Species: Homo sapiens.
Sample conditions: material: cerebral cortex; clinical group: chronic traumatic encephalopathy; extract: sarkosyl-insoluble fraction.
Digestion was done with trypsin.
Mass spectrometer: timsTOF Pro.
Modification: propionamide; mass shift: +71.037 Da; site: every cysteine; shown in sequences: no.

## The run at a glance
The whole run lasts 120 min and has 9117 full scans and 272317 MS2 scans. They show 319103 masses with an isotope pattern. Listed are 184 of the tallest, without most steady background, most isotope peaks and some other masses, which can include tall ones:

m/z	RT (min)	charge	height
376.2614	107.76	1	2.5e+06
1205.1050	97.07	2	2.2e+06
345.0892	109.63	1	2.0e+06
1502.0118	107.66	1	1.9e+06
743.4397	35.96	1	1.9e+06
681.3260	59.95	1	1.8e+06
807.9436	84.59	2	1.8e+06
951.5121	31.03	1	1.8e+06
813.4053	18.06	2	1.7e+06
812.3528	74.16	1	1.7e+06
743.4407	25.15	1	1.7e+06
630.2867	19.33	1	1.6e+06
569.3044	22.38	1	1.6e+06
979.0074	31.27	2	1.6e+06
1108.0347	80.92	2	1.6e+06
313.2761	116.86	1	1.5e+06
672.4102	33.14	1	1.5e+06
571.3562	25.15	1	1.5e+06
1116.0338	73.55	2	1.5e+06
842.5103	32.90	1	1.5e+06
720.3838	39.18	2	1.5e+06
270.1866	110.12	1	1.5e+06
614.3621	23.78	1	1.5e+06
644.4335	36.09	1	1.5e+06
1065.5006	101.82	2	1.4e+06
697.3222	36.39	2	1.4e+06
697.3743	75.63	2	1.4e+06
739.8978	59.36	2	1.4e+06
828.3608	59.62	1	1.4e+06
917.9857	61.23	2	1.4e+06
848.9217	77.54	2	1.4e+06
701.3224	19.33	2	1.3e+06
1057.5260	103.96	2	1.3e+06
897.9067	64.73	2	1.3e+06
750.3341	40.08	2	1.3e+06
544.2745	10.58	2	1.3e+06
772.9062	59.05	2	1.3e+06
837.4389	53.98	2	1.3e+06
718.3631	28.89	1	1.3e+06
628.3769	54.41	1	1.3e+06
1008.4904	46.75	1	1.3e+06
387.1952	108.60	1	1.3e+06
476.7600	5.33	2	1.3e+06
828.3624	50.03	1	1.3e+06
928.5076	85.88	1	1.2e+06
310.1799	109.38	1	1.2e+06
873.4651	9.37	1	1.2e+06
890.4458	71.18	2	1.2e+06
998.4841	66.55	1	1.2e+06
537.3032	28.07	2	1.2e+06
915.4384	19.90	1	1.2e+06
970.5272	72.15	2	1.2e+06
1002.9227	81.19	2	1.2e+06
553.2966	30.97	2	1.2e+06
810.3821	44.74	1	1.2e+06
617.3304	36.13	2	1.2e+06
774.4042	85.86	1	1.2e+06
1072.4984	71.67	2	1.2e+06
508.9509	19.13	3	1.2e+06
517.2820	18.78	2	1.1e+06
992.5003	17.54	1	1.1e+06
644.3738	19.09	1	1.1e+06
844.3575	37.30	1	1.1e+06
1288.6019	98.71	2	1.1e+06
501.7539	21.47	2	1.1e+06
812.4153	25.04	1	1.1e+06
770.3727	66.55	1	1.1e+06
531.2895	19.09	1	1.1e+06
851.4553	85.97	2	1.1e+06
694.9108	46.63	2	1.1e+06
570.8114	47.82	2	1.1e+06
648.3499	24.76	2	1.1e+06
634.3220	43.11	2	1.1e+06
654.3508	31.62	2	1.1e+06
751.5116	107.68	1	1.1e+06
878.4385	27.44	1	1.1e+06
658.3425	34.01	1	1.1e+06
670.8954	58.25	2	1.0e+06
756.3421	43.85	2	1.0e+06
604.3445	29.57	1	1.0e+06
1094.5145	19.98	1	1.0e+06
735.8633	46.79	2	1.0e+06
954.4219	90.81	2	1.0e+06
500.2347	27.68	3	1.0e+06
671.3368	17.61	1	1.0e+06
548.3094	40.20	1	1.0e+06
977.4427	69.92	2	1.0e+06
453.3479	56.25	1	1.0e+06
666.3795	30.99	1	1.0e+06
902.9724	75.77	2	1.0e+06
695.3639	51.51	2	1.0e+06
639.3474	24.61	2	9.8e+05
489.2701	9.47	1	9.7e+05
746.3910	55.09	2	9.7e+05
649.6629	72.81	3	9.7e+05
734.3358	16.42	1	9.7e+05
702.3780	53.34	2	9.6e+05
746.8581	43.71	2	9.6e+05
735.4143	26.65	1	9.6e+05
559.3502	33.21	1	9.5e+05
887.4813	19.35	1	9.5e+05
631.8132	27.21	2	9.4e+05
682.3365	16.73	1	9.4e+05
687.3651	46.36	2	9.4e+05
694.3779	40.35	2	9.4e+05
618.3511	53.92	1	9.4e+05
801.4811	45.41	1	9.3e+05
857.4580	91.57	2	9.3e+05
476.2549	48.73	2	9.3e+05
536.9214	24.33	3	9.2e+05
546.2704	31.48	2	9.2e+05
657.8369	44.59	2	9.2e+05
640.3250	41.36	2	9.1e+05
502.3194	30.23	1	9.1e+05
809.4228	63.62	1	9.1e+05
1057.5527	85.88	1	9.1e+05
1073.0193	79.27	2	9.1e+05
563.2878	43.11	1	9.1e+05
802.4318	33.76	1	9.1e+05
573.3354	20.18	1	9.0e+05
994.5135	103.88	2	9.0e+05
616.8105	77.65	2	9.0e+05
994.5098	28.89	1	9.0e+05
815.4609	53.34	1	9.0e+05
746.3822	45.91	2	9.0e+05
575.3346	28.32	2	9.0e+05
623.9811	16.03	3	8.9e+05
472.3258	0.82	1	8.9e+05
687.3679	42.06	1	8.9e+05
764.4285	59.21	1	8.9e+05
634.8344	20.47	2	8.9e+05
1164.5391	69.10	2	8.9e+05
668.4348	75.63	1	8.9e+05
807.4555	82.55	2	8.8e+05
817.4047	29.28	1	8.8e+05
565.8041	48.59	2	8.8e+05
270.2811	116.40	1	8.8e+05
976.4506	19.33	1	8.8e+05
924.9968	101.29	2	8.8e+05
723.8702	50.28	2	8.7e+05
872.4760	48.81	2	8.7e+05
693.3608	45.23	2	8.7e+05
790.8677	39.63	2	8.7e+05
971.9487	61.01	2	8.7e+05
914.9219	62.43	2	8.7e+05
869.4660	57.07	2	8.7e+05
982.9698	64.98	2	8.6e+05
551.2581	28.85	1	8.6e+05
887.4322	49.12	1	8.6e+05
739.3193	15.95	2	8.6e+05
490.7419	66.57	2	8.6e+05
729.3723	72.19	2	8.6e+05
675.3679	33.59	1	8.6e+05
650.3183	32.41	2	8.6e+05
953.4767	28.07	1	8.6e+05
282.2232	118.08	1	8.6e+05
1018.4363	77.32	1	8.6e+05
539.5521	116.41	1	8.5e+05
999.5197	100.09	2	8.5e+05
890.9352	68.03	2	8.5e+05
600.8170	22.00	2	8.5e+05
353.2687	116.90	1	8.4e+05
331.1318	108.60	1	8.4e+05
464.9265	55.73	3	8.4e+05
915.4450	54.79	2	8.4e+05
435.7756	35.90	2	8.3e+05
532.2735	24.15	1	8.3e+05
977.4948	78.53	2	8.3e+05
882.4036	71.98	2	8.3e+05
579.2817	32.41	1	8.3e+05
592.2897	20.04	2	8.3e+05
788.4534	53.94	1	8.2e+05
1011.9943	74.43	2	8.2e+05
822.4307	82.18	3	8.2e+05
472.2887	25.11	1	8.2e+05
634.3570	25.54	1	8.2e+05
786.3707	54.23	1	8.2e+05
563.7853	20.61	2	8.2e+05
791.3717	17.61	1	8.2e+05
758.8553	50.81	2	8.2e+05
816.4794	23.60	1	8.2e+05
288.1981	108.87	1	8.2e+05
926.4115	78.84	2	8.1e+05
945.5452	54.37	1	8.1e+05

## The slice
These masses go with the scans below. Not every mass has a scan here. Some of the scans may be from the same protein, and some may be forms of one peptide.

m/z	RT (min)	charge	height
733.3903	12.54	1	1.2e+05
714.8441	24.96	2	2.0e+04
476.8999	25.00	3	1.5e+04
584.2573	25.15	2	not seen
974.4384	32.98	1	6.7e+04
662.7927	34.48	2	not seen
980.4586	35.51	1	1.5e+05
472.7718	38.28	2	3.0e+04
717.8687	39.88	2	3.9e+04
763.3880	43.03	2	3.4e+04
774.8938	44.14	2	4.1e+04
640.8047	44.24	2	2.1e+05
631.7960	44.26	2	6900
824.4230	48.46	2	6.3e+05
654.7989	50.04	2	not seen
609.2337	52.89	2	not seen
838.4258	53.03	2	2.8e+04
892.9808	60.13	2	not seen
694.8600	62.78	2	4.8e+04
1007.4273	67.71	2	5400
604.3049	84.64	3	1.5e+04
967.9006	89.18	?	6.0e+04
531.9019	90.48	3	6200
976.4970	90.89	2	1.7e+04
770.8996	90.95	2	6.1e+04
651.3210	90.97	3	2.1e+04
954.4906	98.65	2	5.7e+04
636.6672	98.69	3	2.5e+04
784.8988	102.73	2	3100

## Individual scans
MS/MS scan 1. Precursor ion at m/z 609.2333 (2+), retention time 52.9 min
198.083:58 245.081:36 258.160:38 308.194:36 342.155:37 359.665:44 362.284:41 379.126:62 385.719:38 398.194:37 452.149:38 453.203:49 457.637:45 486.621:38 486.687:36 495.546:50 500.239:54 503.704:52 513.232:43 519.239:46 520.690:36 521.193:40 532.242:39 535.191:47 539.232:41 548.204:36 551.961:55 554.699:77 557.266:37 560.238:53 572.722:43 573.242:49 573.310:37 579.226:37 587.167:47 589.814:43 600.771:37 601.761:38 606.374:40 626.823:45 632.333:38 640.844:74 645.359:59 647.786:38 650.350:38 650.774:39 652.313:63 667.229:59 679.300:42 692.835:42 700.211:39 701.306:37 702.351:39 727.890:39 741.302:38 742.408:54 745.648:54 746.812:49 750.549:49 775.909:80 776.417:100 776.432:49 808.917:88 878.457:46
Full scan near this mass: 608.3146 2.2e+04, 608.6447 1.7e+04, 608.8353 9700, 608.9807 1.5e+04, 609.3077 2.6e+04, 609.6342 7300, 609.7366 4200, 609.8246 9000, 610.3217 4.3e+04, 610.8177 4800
Candidate: DTM[Oxidation]EM[Oxidation]CTQR
Match confidence: 40%
Other candidates: none of these (confidence 60%)
Explained peaks: none

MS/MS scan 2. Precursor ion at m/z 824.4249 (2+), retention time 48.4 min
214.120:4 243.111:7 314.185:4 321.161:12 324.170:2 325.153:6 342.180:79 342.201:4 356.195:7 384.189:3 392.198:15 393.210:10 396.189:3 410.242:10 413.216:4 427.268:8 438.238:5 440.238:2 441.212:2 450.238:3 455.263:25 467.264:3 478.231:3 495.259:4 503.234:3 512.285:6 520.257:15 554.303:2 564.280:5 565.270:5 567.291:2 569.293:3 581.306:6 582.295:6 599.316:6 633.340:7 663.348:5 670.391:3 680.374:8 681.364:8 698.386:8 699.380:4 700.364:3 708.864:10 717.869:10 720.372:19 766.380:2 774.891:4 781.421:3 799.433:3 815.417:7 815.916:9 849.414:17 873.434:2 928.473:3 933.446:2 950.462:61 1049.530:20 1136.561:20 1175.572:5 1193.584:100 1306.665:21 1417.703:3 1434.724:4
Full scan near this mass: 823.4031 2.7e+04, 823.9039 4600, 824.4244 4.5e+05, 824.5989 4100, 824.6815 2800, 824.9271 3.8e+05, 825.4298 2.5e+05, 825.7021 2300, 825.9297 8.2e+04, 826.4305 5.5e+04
Candidate: VNQIGSVTESLQACK
Match confidence: 65%
Other candidates: VNQIGSVTESIQACK (confidence 30%)
Leucine and isoleucine cannot be told apart here.
Explained peaks for the first candidate: 214.120 -> b2 | 243.111 -> internal NQ | 314.185 -> a3 | 321.161 -> y2 | 324.170 -> b3-H2O | 325.153 -> b3-NH3 | 342.180 -> b3 | 356.195 -> internal NQI | 392.198 -> y3 | 413.216 -> internal NQIG | 427.268 -> a4 | 438.238 -> b4-NH3 | 455.263 -> b4 | 495.259 -> b5-NH3 | 503.234 -> y4-NH3 | 512.285 -> b5 | 520.257 -> y4 | 581.306 -> b6-H2O | 582.295 -> b6-NH3 | 599.316 -> b6 | 633.340 -> y5 | 670.391 -> a7 | 680.374 -> b7-H2O | 681.364 -> b7-NH3 | 698.386 -> b7 | 708.864 -> y13-H2O++ | 717.869 -> y13++ | 720.372 -> y6 | 766.380 -> y14-NH3++ | 774.891 -> y14++ | 781.421 -> b8-H2O | 799.433 -> b8 | 815.417 -> precursor-H2O++ | 815.916 -> precursor-NH3++ | 849.414 -> y7 | 928.473 -> b9 | 933.446 -> y8-NH3 | 950.462 -> y8 | 1049.530 -> y9 | 1136.561 -> y10 | 1175.572 -> y11-H2O | 1193.584 -> y11 | 1306.665 -> y12 | 1417.703 -> y13-NH3 | 1434.724 -> y13

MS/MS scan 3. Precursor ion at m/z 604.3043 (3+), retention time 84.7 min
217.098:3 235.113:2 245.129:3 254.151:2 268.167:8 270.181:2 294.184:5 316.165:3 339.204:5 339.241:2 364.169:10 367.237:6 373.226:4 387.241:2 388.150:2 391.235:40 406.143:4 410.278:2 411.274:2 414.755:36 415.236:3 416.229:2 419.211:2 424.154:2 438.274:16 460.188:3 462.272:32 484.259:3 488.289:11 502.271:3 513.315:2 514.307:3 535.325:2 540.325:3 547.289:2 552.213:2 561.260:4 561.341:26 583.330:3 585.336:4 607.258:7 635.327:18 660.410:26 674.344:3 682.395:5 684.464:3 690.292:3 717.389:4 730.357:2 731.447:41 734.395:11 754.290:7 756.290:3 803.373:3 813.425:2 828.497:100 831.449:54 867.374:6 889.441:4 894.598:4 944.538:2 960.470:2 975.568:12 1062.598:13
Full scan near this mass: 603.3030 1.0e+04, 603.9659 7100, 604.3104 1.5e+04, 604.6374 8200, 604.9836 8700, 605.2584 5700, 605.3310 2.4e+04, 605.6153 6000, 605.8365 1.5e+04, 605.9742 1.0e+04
Candidate: AMQEFM[Oxidation]ILPVGAANFR
Match confidence: 90%
Explained peaks: 416.229 -> y8++ | 460.188 -> b4 | 607.258 -> b5 | 635.327 -> y6 | 690.292 -> b6-CH4SO | 734.395 -> y7 | 754.290 -> b6 | 803.373 -> b7-CH4SO | 831.449 -> y8 | 867.374 -> b7 | 944.538 -> y9

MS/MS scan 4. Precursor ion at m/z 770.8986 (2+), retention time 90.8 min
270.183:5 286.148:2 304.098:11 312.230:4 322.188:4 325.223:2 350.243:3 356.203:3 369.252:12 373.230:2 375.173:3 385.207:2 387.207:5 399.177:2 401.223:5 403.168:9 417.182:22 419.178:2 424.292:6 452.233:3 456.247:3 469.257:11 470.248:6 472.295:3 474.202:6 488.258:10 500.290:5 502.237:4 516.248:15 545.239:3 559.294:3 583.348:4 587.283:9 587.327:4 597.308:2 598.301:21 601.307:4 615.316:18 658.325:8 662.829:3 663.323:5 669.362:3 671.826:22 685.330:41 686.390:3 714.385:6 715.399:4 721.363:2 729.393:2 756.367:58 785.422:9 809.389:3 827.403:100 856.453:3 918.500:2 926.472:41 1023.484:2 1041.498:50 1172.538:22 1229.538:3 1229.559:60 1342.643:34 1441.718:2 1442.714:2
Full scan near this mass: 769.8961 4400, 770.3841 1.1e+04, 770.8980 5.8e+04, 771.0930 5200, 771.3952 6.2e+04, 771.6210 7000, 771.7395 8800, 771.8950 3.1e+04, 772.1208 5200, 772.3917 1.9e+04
Candidate: VVIGMDVAASEFFR
Match confidence: 99%
Explained peaks: 270.183 -> internal VIG | 304.098 -> internal GMD | 312.230 -> b3 | 322.188 -> y2 | 369.252 -> b4 | 401.223 -> internal VIGM | 403.168 -> internal GMDV | 417.182 -> internal IGMD | 452.233 -> y3-NH3 | 469.257 -> y3 | 472.295 -> a5 | 500.290 -> b5 | 597.308 -> b6-H2O | 598.301 -> y4 | 615.316 -> b6 | 662.829 -> y12-H2O++ | 671.826 -> y12++ | 685.330 -> y5 | 686.390 -> a7 | 714.385 -> b7 | 721.363 -> y13++ | 756.367 -> y6 | 785.422 -> b8 | 809.389 -> y7-H2O | 827.403 -> y7 | 856.453 -> b9 | 926.472 -> y8 | 1023.484 -> y9-H2O | 1041.498 -> y9 | 1172.538 -> y10 | 1229.559 -> y11 | 1342.643 -> y12 | 1441.718 -> y13 | 1442.714 -> y13 isotope

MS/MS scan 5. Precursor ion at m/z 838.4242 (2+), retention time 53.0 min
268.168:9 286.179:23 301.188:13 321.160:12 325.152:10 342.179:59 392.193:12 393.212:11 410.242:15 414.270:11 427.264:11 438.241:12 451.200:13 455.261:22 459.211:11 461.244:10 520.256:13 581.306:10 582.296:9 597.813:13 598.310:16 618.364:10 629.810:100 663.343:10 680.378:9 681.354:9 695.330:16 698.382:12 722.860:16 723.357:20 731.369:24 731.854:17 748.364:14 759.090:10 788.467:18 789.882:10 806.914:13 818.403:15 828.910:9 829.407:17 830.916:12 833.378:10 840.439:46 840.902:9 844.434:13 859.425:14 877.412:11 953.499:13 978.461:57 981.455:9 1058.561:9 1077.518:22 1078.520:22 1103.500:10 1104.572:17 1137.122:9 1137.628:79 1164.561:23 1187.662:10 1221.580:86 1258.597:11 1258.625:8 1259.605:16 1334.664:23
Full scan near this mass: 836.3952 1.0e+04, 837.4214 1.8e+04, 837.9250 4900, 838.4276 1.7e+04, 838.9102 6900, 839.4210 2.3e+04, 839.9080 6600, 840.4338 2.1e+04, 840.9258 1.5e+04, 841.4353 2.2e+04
Candidate: VNQIGSVTES[Formyl]IQACK
Match confidence: 45%
Other candidates: VNQIGSVTES[Formyl]LQACK (confidence 45%)
Leucine and isoleucine cannot be told apart here.
Explained peaks for the first candidate: 321.160 -> y2 | 325.152 -> b3-NH3 | 342.179 -> b3 | 392.193 -> y3 | 427.264 -> a4 | 438.241 -> b4-NH3 | 455.261 -> b4 | 459.211 -> internal TES[Formyl]I | 520.256 -> y4 | 581.306 -> b6-H2O | 582.296 -> b6-NH3 | 680.378 -> b7-H2O | 681.354 -> b7-NH3 | 698.382 -> b7 | 722.860 -> y13-H2O++ | 723.357 -> y13-NH3++ | 731.854 -> y13++ | 748.364 -> y6 | 829.407 -> precursor-H2O++ | 877.412 -> y7 | 978.461 -> y8 | 1077.518 -> y9 | 1078.520 -> y9 isotope | 1164.561 -> y10 | 1221.580 -> y11 | 1334.664 -> y12

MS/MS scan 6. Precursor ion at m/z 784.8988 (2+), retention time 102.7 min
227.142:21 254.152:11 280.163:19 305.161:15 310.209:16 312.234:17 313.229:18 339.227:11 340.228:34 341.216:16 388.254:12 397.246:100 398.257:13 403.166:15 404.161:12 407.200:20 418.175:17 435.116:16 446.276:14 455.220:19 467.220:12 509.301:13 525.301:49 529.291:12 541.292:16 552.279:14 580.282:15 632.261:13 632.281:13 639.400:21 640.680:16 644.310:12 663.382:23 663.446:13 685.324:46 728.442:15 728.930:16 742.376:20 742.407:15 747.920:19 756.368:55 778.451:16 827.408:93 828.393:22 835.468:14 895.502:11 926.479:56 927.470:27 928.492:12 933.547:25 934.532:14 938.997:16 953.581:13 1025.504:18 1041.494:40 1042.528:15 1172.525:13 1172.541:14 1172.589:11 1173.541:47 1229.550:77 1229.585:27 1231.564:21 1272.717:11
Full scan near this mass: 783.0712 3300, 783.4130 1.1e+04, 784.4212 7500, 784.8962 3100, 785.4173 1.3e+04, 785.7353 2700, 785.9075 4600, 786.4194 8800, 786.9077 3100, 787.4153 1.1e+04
Relative to scan 4, the neutral mass is about 28.00 Da heavier. The peaks in common include that scan's y5, y6, y7, y8, y9, y10 and y11. Shifted by that mass: scan 4's b3 to 340.228, b4 to 397.246, b7 to 742.376.
Candidate: [Formyl]-VVIGMDVAASEFFR
Match confidence: 90%
Explained peaks: 227.142 -> b2 | 305.161 -> y2-NH3 | 312.234 -> a3 | 340.228 -> b3 | 397.246 -> b4 | 403.166 -> internal GMDV | 455.220 -> y8-NH3++ | 580.282 -> y4-H2O | 685.324 -> y5 | 742.376 -> b7 | 756.368 -> y6 | 827.408 -> y7 | 926.479 -> y8 | 1041.494 -> y9 | 1172.541 -> y10 | 1229.550 -> y11 | 1229.585 -> b12-H2O

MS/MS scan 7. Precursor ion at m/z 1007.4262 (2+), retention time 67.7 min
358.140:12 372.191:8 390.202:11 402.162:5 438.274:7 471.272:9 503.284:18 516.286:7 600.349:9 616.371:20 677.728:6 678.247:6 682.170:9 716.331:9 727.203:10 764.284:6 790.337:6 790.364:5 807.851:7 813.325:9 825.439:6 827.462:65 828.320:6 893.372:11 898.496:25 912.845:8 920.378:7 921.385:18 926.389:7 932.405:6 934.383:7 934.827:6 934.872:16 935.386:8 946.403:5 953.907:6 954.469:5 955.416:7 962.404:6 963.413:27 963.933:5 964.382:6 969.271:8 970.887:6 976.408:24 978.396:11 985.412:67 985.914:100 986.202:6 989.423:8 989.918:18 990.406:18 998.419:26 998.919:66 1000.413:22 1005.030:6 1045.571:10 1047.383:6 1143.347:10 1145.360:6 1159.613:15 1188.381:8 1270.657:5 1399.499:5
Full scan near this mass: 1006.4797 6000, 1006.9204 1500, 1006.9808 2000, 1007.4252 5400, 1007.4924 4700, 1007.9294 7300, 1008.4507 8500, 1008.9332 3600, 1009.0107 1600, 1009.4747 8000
Candidate: DATNVGDEGGFAPNILENK plus an iron(III) ion in place of three protons (+52.911 Da), site not determined
Match confidence: 40%
Other candidates: none of these (confidence 60%)
Explained peaks: 372.191 -> y3-H2O | 390.202 -> y3 | 402.162 -> b4 | 438.274 -> internal PNIL | 503.284 -> y4 | 616.371 -> y5 | 827.462 -> y7 | 898.496 -> y8 | 969.271 -> b10 | 998.419 -> precursor-H2O++ | 998.919 -> precursor-NH3++ | 1045.571 -> y9 | 1159.613 -> y11 | 1270.657 -> y12-H2O

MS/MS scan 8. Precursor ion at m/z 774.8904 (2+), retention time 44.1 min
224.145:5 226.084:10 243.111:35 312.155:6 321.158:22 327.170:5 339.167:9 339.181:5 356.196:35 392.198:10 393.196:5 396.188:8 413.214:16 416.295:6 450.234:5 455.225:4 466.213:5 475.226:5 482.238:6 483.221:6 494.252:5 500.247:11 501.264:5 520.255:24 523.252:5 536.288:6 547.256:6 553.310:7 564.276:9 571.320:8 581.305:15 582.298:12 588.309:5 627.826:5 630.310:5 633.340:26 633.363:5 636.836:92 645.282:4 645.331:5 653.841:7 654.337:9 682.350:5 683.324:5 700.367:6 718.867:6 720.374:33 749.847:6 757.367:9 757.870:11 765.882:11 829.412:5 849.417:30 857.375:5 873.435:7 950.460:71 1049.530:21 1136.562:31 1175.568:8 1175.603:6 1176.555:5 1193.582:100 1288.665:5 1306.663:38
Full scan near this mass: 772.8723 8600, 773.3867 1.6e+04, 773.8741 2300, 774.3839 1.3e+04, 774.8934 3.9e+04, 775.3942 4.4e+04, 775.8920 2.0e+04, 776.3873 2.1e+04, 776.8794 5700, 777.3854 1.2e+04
Candidate: NQIGSVTESIQACK
Match confidence: 50%
Other candidates: NQIGSVTESLQACK (confidence 50%)
Leucine and isoleucine cannot be told apart here.
Explained peaks for the first candidate: 226.084 -> b2-NH3 | 243.111 -> b2 | 321.158 -> y2 | 339.167 -> b3-NH3 | 356.196 -> b3 | 392.198 -> y3 | 396.188 -> b4-NH3 | 413.214 -> b4 | 482.238 -> b5-H2O | 483.221 -> b5-NH3 | 500.247 -> b5 | 520.255 -> y4 | 581.305 -> b6-H2O | 582.298 -> b6-NH3 | 633.340 -> y5 | 645.331 -> y12-NH3++ | 653.841 -> y12++ | 654.337 -> y12++ isotope | 682.350 -> b7-H2O | 700.367 -> b7 | 720.374 -> y6 | 765.882 -> precursor-H2O++ | 829.412 -> b8 | 849.417 -> y7 | 950.460 -> y8 | 1049.530 -> y9 | 1136.562 -> y10 | 1175.568 -> y11-H2O | 1176.555 -> y11-NH3 | 1193.582 -> y11 | 1288.665 -> y12-H2O | 1306.663 -> y12

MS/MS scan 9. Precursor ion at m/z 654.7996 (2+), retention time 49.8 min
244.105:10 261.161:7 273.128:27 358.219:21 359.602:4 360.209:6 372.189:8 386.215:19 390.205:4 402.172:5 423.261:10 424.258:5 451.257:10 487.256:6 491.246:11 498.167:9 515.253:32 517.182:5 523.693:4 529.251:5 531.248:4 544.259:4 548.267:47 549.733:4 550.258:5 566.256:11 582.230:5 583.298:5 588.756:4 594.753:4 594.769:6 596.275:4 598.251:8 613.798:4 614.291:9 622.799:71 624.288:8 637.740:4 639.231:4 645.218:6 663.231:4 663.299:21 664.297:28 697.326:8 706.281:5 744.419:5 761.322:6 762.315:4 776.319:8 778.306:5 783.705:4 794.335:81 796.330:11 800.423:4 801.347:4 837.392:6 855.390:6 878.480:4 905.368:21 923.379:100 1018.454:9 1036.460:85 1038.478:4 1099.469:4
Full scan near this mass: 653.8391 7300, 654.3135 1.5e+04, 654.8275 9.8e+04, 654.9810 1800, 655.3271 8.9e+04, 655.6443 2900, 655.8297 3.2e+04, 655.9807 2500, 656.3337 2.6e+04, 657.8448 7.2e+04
Candidate: [Formyl]-LMIEMDGTENK
Match confidence: 80%
Other candidates: none of these (confidence 20%)
Explained peaks: 273.128 -> b2 | 358.219 -> a3 | 372.189 -> y3-H2O | 386.215 -> b3 | 390.205 -> y3 | 487.256 -> a4 | 491.246 -> y4 | 515.253 -> b4 | 531.248 -> y5-NH3 | 548.267 -> y5 | 663.299 -> y6 | 761.322 -> b6 | 776.319 -> y7-H2O | 794.335 -> y7 | 905.368 -> y8-H2O | 923.379 -> y8 | 1018.454 -> y9-H2O | 1036.460 -> y9

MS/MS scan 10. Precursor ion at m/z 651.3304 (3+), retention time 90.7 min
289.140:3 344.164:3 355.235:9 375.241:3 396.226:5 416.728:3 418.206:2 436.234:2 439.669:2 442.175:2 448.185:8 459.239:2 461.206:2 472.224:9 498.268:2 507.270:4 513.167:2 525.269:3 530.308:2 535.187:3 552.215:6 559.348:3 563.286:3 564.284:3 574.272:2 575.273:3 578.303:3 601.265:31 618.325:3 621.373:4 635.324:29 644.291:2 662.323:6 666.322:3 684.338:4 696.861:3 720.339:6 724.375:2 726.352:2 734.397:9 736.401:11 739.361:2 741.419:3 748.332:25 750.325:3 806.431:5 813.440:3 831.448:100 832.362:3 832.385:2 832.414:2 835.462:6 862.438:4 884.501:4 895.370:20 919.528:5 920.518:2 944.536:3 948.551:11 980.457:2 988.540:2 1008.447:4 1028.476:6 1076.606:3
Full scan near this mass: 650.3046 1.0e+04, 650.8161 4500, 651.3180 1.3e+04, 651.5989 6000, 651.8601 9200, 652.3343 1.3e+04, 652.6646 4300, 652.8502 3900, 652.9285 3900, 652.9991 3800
Compared with scan 3, the neutral mass is about 141.08 Da heavier. The peaks in common include scan 3's y6, y7, y8 and y9. Moved by the same mass: scan 3's b4 to 601.265 (b5 here), b5 to 748.332 (b6 here), b6 to 895.370 (b7 here), b7 to 1008.447 (b8 here).
Candidate: [Formyl]-LAMQEFM[Oxidation]ILPVGAANFR
Match confidence: 90%
Explained peaks: 344.164 -> b3 | 396.226 -> internal PVGAA | 436.234 -> y3 | 472.224 -> b4 | 507.270 -> y4 | 552.215 -> internal QEFM[Oxidation] | 578.303 -> y5 | 601.265 -> b5 | 635.324 -> y6 | 720.339 -> a6 | 734.397 -> y7 | 748.332 -> b6 | 831.448 -> y8 | 895.370 -> b7 | 944.536 -> y9 | 980.457 -> a8 | 1008.447 -> b8

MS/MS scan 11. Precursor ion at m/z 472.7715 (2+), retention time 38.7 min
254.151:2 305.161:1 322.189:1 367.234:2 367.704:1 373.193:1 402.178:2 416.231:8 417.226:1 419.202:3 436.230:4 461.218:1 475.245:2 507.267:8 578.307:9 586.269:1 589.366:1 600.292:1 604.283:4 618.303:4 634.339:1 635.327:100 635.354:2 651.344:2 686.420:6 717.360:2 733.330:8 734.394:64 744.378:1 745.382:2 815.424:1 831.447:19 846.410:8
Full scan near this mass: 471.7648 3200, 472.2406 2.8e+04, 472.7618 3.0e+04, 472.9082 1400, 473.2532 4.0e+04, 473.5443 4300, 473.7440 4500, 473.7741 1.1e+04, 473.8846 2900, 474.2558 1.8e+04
Compared with scan 3, the neutral mass is about 866.36 Da lighter. Recurring here: scan 3's y6, y7, y8 and y8++.
Candidate: LPVGAANFR
Match confidence: 99%
Explained peaks: 254.151 -> internal PVG | 305.161 -> y2-NH3 | 322.189 -> y2 | 367.234 -> b4 | 367.704 -> y7++ | 416.231 -> y8++ | 419.202 -> y3-NH3 | 436.230 -> y3 | 507.267 -> y4 | 578.307 -> y5 | 618.303 -> y6-NH3 | 635.327 -> y6 | 717.360 -> y7-NH3 | 734.394 -> y7 | 831.447 -> y8

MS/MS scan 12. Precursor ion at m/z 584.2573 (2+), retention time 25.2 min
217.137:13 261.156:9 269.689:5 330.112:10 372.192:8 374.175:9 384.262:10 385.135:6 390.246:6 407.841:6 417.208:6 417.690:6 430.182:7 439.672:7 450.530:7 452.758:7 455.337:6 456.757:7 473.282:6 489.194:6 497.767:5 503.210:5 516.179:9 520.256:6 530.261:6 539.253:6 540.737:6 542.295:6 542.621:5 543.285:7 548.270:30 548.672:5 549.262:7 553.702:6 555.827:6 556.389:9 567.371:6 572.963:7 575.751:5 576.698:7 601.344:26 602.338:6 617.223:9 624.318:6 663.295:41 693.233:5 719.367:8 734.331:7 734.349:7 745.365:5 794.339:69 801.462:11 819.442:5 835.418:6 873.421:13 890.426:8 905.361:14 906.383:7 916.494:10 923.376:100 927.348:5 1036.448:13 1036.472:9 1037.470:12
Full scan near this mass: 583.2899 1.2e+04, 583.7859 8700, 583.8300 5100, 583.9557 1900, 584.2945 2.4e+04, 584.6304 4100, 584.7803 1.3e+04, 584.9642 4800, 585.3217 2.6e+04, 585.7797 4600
Candidate: MIEMDGTENK
Match confidence: 99%
Explained peaks: 217.137 -> a2 | 261.156 -> y2 | 372.192 -> y3-H2O | 374.175 -> b3 | 530.261 -> y5-H2O | 548.270 -> y5 | 575.751 -> precursor-NH3++ | 663.295 -> y6 | 794.339 -> y7 | 905.361 -> y8-H2O | 923.376 -> y8 | 1036.472 -> y9

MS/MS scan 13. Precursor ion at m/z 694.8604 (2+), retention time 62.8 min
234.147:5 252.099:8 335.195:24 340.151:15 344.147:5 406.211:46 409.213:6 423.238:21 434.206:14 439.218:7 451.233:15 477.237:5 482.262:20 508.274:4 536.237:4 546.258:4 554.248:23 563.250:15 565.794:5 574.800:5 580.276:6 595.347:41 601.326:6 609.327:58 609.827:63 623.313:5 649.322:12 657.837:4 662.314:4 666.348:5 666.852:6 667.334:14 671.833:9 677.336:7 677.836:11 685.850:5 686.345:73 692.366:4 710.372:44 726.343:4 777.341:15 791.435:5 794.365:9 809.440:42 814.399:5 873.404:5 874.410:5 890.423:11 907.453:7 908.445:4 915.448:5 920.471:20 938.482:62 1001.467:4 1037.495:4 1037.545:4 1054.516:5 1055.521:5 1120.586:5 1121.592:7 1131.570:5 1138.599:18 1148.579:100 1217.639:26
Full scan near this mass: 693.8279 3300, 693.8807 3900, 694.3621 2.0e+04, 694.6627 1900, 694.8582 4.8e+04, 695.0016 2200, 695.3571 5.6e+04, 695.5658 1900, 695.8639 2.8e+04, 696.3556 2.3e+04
Candidate: GNPT[Dehydrated]VEVDLFTSK
Match confidence: 80%
Other candidates: none of these (confidence 20%)
Explained peaks: 234.147 -> y2 | 252.099 -> b3-NH3 | 335.195 -> y3 | 344.147 -> internal EVD | 423.238 -> a5 | 434.206 -> b5-NH3 | 451.233 -> b5 | 477.237 -> internal DLFT | 482.262 -> y4 | 508.274 -> internal PT[Dehydrated]VEV | 563.250 -> b6-NH3 | 580.276 -> b6 | 595.347 -> y5 | 609.327 -> y11++ | 609.827 -> y11++ isotope | 657.837 -> y12-NH3++ | 662.314 -> b7-NH3 | 666.348 -> y12++ | 666.852 -> y12++ isotope | 685.850 -> precursor-H2O++ | 686.345 -> precursor-NH3++ | 692.366 -> y6-H2O | 710.372 -> y6 | 777.341 -> b8-NH3 | 791.435 -> y7-H2O | 794.365 -> b8 | 809.440 -> y7 | 890.423 -> b9-NH3 | 907.453 -> b9 | 920.471 -> y8-H2O | 938.482 -> y8 | 1037.495 -> b10-NH3 | 1037.545 -> y9 | 1054.516 -> b10 | 1055.521 -> b10 isotope | 1120.586 -> y10 | 1121.592 -> y10 isotope | 1217.639 -> y11

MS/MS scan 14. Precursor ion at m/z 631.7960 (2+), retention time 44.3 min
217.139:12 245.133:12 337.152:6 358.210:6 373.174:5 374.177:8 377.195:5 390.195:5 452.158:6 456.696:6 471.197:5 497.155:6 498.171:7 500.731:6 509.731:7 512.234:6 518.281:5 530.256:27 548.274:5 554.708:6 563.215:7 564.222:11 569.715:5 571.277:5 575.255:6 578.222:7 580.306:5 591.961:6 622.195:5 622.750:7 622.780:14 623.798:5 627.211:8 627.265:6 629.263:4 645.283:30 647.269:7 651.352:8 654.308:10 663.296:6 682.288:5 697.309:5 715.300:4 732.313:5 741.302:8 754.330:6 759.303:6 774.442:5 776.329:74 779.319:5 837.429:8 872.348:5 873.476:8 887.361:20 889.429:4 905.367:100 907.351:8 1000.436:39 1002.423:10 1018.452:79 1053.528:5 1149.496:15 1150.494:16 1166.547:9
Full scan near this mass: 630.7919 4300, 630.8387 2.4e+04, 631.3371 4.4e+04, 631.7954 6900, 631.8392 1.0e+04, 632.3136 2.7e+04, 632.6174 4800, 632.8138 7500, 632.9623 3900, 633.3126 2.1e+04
Candidate: no confident match

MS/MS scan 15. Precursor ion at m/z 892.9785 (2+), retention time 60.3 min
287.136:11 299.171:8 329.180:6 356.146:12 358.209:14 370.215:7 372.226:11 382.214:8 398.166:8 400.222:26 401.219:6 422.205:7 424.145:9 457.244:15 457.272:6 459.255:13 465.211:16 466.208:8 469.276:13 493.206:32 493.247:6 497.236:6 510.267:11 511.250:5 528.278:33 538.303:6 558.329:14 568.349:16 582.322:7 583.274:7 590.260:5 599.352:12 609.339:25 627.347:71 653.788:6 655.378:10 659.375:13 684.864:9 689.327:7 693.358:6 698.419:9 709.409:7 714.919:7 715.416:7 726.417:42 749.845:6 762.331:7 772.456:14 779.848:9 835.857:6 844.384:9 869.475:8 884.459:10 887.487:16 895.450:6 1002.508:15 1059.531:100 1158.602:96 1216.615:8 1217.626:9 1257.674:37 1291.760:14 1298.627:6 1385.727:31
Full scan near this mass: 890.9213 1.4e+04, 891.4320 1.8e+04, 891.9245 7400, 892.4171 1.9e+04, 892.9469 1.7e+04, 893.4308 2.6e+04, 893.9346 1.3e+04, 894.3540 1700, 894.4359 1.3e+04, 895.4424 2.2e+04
Candidate: ASAGIQVVGDDLTVTNPK
Match confidence: 99%
Explained peaks: 287.136 -> b4 | 299.171 -> internal GIQ | 358.209 -> y3 | 372.226 -> a5 | 382.214 -> b5-H2O | 400.222 -> b5 | 459.255 -> y4 | 493.247 -> y9-NH3++ | 510.267 -> b6-H2O | 511.250 -> b6-NH3 | 528.278 -> b6 | 558.329 -> y5 | 599.352 -> a7 | 609.339 -> b7-H2O | 627.347 -> b7 | 659.375 -> y6 | 684.864 -> y13-NH3++ | 693.358 -> y13++ | 698.419 -> a8 | 726.417 -> b8 | 772.456 -> y7 | 869.475 -> y8-H2O | 884.459 -> precursor-NH3++ | 887.487 -> y8 | 1002.508 -> y9 | 1059.531 -> y10 | 1158.602 -> y11 | 1257.674 -> y12 | 1385.727 -> y13

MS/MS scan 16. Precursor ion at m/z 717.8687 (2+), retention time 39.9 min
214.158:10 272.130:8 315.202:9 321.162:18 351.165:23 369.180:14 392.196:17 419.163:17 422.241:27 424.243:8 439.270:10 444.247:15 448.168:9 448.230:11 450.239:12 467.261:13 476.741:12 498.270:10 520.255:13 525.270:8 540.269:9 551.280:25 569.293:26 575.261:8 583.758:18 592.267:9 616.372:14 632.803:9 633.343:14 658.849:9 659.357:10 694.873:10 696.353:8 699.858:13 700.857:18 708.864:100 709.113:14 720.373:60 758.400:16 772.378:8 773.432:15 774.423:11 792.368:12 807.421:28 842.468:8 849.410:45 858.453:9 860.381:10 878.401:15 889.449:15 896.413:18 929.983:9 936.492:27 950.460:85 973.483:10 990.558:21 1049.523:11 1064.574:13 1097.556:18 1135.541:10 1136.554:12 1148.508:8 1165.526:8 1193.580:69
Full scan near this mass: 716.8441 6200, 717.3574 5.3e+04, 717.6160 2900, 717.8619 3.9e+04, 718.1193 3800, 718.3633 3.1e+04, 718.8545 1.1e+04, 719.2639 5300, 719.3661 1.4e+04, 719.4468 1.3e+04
Candidate: QIGSVTESIQACK
Match confidence: 50%
Other candidates: QIGSVTESLQACK (confidence 50%)
Leucine and isoleucine cannot be told apart here.
Explained peaks for the first candidate: 214.158 -> a2 | 321.162 -> y2 | 369.180 -> b4-NH3 | 392.196 -> y3 | 467.261 -> b5-H2O | 520.255 -> y4 | 525.270 -> y9++ | 569.293 -> b6-NH3 | 633.343 -> y5 | 708.864 -> precursor-H2O++ | 720.373 -> y6 | 849.410 -> y7 | 950.460 -> y8 | 1049.523 -> y9 | 1097.556 -> b11-NH3 | 1136.554 -> y10 | 1193.580 -> y11

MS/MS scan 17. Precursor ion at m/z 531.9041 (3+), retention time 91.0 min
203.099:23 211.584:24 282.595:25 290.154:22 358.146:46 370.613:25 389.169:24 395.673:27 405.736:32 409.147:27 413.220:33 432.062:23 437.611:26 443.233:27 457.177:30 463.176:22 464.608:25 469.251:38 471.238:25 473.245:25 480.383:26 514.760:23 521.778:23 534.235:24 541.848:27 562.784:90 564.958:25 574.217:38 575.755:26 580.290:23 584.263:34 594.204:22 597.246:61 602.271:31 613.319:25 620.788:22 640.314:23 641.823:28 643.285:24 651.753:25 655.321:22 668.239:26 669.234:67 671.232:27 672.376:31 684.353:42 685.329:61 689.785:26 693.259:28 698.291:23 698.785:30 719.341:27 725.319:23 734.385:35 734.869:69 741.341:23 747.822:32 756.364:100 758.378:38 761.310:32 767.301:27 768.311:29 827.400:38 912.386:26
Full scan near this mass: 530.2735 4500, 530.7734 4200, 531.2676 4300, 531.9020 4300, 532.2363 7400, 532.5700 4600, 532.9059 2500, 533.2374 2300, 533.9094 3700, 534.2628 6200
Compared with scan 4, the neutral mass is about 52.91 Da heavier. Recurring here: that scan's y3, y5, y6 and y7. Shifted by that mass, divided by the ion's charge: that scan's b6 to 668.239, b7 to 767.301, y12++ to 698.291, y13++ to 747.822.
Candidate: VVIGMDVAASEFFR with an iron(III) ion in place of three protons (+52.911 Da) (unlocalised)
Match confidence: 90%
Explained peaks: 469.251 -> y3 | 580.290 -> y4-H2O | 668.239 -> b6 | 685.329 -> y5 | 698.291 -> y12++ | 747.822 -> y13++ | 756.364 -> y6 | 767.301 -> b7 | 827.400 -> y7

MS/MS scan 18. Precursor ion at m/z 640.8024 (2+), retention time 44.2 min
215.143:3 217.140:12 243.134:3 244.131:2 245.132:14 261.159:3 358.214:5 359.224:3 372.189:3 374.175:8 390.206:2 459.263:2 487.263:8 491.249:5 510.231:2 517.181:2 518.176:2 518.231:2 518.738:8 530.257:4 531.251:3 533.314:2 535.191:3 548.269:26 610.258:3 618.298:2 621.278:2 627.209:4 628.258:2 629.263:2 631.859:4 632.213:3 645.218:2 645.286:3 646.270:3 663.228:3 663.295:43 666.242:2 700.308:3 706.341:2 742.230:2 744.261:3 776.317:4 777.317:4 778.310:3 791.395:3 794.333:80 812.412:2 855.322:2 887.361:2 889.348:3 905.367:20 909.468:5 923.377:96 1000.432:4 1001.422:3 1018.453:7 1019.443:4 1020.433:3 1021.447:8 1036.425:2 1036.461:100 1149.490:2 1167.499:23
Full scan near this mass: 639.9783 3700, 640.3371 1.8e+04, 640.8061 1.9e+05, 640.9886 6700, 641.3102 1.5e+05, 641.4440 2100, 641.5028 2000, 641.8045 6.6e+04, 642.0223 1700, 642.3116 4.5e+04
Against scan 12, this peptide measures about 113.09 Da heavier. Shared peaks include that scan's y2, y5, y6, y7, y8 and y9. Shifted by that mass: that scan's b3 to 487.263 (b4 here).
Candidate: LMIEMDGTENK
Match confidence: 99%
Explained peaks: 217.140 -> a2 | 243.134 -> internal IE | 244.131 -> y2-NH3 | 245.132 -> b2 | 261.159 -> y2 | 358.214 -> b3 | 372.189 -> y3-H2O | 374.175 -> internal MIE | 390.206 -> y3 | 459.263 -> a4 | 487.263 -> b4 | 491.249 -> y4 | 510.231 -> y9-NH3++ | 518.738 -> y9++ | 530.257 -> y5-H2O | 531.251 -> y5-NH3 | 548.269 -> y5 | 618.298 -> b5 | 645.286 -> y6-H2O | 646.270 -> y6-NH3 | 663.295 -> y6 | 776.317 -> y7-H2O | 777.317 -> y7-NH3 | 794.333 -> y7 | 905.367 -> y8-H2O | 923.377 -> y8 | 1018.453 -> y9-H2O | 1019.443 -> y9-NH3 | 1020.433 -> b9 | 1036.461 -> y9 | 1149.490 -> y10-H2O | 1167.499 -> y10

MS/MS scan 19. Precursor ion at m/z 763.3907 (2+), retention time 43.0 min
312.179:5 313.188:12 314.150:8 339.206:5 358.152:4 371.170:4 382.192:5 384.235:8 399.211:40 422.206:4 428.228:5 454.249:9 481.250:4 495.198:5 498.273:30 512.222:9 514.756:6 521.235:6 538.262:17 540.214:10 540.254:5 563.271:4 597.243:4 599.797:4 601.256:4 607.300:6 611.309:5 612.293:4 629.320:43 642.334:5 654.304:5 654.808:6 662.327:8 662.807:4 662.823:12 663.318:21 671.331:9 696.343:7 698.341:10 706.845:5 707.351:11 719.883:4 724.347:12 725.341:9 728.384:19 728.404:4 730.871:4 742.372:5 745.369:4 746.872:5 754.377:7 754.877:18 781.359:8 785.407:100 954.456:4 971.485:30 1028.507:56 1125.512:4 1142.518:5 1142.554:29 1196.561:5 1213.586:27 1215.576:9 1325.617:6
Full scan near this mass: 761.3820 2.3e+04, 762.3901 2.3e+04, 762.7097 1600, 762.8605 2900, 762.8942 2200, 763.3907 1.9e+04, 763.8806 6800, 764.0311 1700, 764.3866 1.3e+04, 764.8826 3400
Candidate: LAQANGWGVMVSHR
Match confidence: 99%
Explained peaks: 312.179 -> y2 | 313.188 -> b3 | 358.152 -> internal NGW | 371.170 -> internal QANG | 399.211 -> y3 | 481.250 -> y4-NH3 | 498.273 -> b5 | 514.756 -> y9++ | 538.262 -> b6-NH3 | 563.271 -> y10-NH3++ | 607.300 -> y11++ | 611.309 -> y5-H2O | 612.293 -> y5-NH3 | 629.320 -> y5 | 662.327 -> y12-H2O++ | 662.807 -> y12-NH3++ | 662.823 -> y12-H2O++ isotope | 671.331 -> y12++ | 698.341 -> y13-NH3++ | 706.845 -> y13++ | 724.347 -> b7-NH3 | 728.384 -> y6 | 754.377 -> precursor-H2O++ | 754.877 -> precursor-NH3++ | 781.359 -> b8-NH3 | 785.407 -> y7 | 954.456 -> y8-NH3 | 971.485 -> y8 | 1028.507 -> b10 | 1125.512 -> y10-NH3 | 1142.554 -> y10 | 1196.561 -> y11-NH3 | 1213.586 -> y11

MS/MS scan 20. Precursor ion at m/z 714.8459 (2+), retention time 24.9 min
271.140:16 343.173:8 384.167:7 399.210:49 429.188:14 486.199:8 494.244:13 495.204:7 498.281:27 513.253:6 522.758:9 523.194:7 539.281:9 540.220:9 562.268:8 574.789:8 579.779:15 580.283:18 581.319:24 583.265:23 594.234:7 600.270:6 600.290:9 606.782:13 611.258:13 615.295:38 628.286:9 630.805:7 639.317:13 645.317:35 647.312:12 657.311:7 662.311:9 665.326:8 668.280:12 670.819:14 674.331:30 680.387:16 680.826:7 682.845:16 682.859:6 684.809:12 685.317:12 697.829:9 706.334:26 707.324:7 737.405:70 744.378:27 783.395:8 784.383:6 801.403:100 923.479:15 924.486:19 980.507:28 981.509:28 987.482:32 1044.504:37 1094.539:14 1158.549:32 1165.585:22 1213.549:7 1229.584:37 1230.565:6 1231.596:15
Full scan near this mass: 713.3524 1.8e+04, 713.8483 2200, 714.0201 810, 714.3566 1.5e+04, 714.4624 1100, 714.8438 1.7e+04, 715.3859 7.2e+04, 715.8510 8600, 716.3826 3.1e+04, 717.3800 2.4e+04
Candidate: AQANGWGVM[Oxidation]VSHR
Match confidence: 99%
Explained peaks: 271.140 -> b3 | 399.210 -> y3 | 429.188 -> internal ANGW | 494.244 -> y8++ | 498.281 -> y4 | 522.758 -> y9++ | 579.779 -> y10++ | 580.283 -> y10++ isotope | 581.319 -> y5-CH4SO | 600.290 -> a6 | 606.782 -> y11-NH3++ | 611.258 -> b6-NH3 | 615.295 -> y11++ | 628.286 -> b6 | 645.317 -> y5 | 657.311 -> a7 | 668.280 -> b7-NH3 | 670.819 -> y12-NH3++ | 680.387 -> y6-CH4SO | 682.845 -> precursor-CH4SO++ | 685.317 -> b7 | 706.334 -> precursor-NH3++ | 737.405 -> y7-CH4SO | 744.378 -> y6 | 783.395 -> y7-H2O | 784.383 -> b8 | 801.403 -> y7 | 980.507 -> y9-CH4SO | 981.509 -> y9-CH4SO isotope | 987.482 -> y8 | 1044.504 -> y9 | 1158.549 -> y10 | 1165.585 -> y11-CH4SO | 1229.584 -> y11

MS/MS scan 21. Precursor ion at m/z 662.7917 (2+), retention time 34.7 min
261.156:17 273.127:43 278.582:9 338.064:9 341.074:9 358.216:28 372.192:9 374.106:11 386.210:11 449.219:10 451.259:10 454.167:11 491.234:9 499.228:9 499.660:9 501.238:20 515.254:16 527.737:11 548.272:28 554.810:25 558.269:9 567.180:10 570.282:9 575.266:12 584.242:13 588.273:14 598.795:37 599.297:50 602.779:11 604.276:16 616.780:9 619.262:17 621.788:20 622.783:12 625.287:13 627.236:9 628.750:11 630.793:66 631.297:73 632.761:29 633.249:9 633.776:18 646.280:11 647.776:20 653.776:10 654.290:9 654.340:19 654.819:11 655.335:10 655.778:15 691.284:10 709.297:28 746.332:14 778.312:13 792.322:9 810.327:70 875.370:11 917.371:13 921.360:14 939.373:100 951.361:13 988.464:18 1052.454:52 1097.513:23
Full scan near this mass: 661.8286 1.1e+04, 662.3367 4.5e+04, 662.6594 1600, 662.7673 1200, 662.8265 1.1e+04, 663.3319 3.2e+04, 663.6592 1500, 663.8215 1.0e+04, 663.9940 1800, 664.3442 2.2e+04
Candidate: [Formyl]-LMIEM[Oxidation]DGTENK
Match confidence: 85%
Other candidates: none of these (confidence 15%)
Explained peaks: 261.156 -> y2 | 273.127 -> b2 | 358.216 -> a3 | 372.192 -> y3-H2O | 386.210 -> b3 | 515.254 -> b4 | 548.272 -> y5 | 630.793 -> precursor-CH4SO++ | 631.297 -> precursor-CH4SO++ isotope | 746.332 -> y7-CH4SO | 792.322 -> y7-H2O | 810.327 -> y7 | 875.370 -> y8-CH4SO | 917.371 -> b8-H2O | 921.360 -> y8-H2O | 939.373 -> y8 | 988.464 -> y9-CH4SO | 1052.454 -> y9

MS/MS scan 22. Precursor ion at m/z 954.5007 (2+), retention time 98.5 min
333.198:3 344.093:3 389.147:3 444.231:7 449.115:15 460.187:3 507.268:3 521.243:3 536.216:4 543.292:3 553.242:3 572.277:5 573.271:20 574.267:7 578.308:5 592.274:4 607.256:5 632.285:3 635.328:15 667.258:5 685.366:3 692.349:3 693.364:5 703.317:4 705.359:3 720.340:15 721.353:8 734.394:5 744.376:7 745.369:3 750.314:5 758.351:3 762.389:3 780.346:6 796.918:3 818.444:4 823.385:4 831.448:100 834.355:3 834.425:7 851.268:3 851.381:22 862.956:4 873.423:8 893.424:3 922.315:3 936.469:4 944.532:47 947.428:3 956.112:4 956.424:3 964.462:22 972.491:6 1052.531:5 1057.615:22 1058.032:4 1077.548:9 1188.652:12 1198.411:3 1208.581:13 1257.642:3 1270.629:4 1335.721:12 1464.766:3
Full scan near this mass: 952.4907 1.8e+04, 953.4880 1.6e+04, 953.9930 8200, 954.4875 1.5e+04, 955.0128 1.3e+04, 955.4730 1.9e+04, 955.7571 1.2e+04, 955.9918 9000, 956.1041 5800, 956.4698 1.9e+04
Compared with scan 11, this peptide measures about 963.46 Da heavier. Shared peaks include that scan's y4, y5, y6, y7 and y8.
Candidate: LAMQEFMILPVGAANFR
Match confidence: 99%
Explained peaks: 389.147 -> internal MQE | 444.231 -> b4 | 460.187 -> internal AMQE | 507.268 -> y4 | 521.243 -> internal EFMI | 536.216 -> internal MQEF | 573.271 -> b5 | 578.308 -> y5 | 635.328 -> y6 | 703.317 -> b6-NH3 | 720.340 -> b6 | 734.394 -> y7 | 796.918 -> y14++ | 823.385 -> a7 | 831.448 -> y8 | 834.355 -> b7-NH3 | 851.381 -> b7 | 936.469 -> a8 | 944.532 -> y9 | 947.428 -> b8-NH3 | 964.462 -> b8 | 1057.615 -> y10 | 1077.548 -> b9 | 1188.652 -> y11 | 1335.721 -> y12 | 1464.766 -> y13

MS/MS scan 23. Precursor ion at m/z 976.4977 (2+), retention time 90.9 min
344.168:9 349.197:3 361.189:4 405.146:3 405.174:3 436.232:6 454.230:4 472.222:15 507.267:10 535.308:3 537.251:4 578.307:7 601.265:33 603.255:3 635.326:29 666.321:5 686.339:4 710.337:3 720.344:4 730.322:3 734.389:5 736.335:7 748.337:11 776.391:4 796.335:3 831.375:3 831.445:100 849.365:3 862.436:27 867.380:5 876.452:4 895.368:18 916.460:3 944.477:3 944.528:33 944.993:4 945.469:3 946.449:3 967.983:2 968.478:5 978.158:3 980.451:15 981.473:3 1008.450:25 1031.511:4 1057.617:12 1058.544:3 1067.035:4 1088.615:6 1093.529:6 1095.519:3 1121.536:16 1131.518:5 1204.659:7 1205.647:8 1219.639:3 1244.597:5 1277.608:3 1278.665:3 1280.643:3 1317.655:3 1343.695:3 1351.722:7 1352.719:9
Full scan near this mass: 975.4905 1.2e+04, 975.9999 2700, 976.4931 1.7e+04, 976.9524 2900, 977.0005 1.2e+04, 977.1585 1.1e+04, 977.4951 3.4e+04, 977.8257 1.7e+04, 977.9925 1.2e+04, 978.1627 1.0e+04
Same neutral mass as scan 10, in a different charge state and at about the same time. Recurring here: that scan's b8, y3, y4, y5, y6, y7, y8 and y9.
Candidate: [Formyl]-LAMQEFM[Oxidation]ILPVGAANFR
Match confidence: 90%
Explained peaks: 344.168 -> b3 | 405.174 -> internal QEF | 436.232 -> y3 | 472.222 -> b4 | 507.267 -> y4 | 578.307 -> y5 | 601.265 -> b5 | 635.326 -> y6 | 730.322 -> b6-H2O | 734.389 -> y7 | 748.337 -> b6 | 831.375 -> b7-CH4SO | 831.445 -> y8 | 867.380 -> a7 | 895.368 -> b7 | 944.528 -> y9 | 967.983 -> precursor-NH3++ | 968.478 -> precursor-NH3++ isotope | 1008.450 -> b8 | 1057.617 -> y10 | 1121.536 -> b9 | 1204.659 -> y11 | 1317.655 -> b11 | 1351.722 -> y12 | 1352.719 -> y12 isotope

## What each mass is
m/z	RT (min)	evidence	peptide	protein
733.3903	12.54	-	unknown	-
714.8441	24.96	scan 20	AQANGWGVM[Oxidation]VSHR	ENO1
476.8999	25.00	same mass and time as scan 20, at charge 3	AQANGWGVM[Oxidation]VSHR	ENO1
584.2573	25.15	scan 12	MIEMDGTENK	ENO1
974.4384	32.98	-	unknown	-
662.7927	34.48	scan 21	[Formyl]-LMIEM[Oxidation]DGTENK	ENO1
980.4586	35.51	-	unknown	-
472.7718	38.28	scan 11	LPVGAANFR	ENO1
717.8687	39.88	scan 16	QIGSVTESIQACK (I or L uncertain)	ENO1 (or a close relative)
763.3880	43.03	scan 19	LAQANGWGVMVSHR	ENO1
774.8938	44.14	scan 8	NQIGSVTESIQACK (I or L uncertain)	ENO1 (or a close relative)
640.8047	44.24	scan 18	LMIEMDGTENK	ENO1
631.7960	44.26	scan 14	unknown	-
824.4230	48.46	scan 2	VNQIGSVTESLQACK (I or L uncertain)	ENO1 (or a close relative)
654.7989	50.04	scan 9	[Formyl]-LMIEMDGTENK (uncertain)	ENO1, if the peptide is right
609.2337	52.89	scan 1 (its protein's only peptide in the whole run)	DTM[Oxidation]EM[Oxidation]CTQR (only a guess)	SLC38A6, if the peptide is right (rests on one peptide)
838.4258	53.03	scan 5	VNQIGSVTES[Formyl]IQACK (I or L uncertain)	ENO1 (or a close relative)
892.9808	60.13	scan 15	ASAGIQVVGDDLTVTNPK	ENO1
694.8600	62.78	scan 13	GNPT[Dehydrated]VEVDLFTSK (uncertain)	ENO1, if the peptide is right
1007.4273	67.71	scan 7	DATNVGDEGGFAPNILENK with an iron(III) ion in place of three protons (+52.911 Da); the site is not settled (only a guess)	ENO1, if the peptide is right
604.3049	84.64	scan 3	AMQEFM[Oxidation]ILPVGAANFR	ENO1
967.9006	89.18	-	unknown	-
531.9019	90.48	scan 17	VVIGMDVAASEFFR + an iron(III) ion in place of three protons (+52.911 Da) (site open)	ENO1
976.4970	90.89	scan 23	[Formyl]-LAMQEFM[Oxidation]ILPVGAANFR	ENO1
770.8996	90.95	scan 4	VVIGMDVAASEFFR	ENO1
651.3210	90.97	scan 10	[Formyl]-LAMQEFM[Oxidation]ILPVGAANFR	ENO1
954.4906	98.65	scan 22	LAMQEFMILPVGAANFR	ENO1
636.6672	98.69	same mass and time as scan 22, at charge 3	LAMQEFMILPVGAANFR	ENO1
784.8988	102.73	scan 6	[Formyl]-VVIGMDVAASEFFR	ENO1

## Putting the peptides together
- Scans 2, 3, 4, 5, 6, 8, 10, 11, 12, 15, 16, 17, 18, 19, 20, 21, 22 and 23: 13 peptides of Alpha-enolase (ENO1, P06733). These scans cover residues 93-103, 163-179, 240-253, 309-326 and 344-372 of its 434 residues. 4 of the peptides could also come from a close relative. Scans 7, 9 and 13 may belong here too.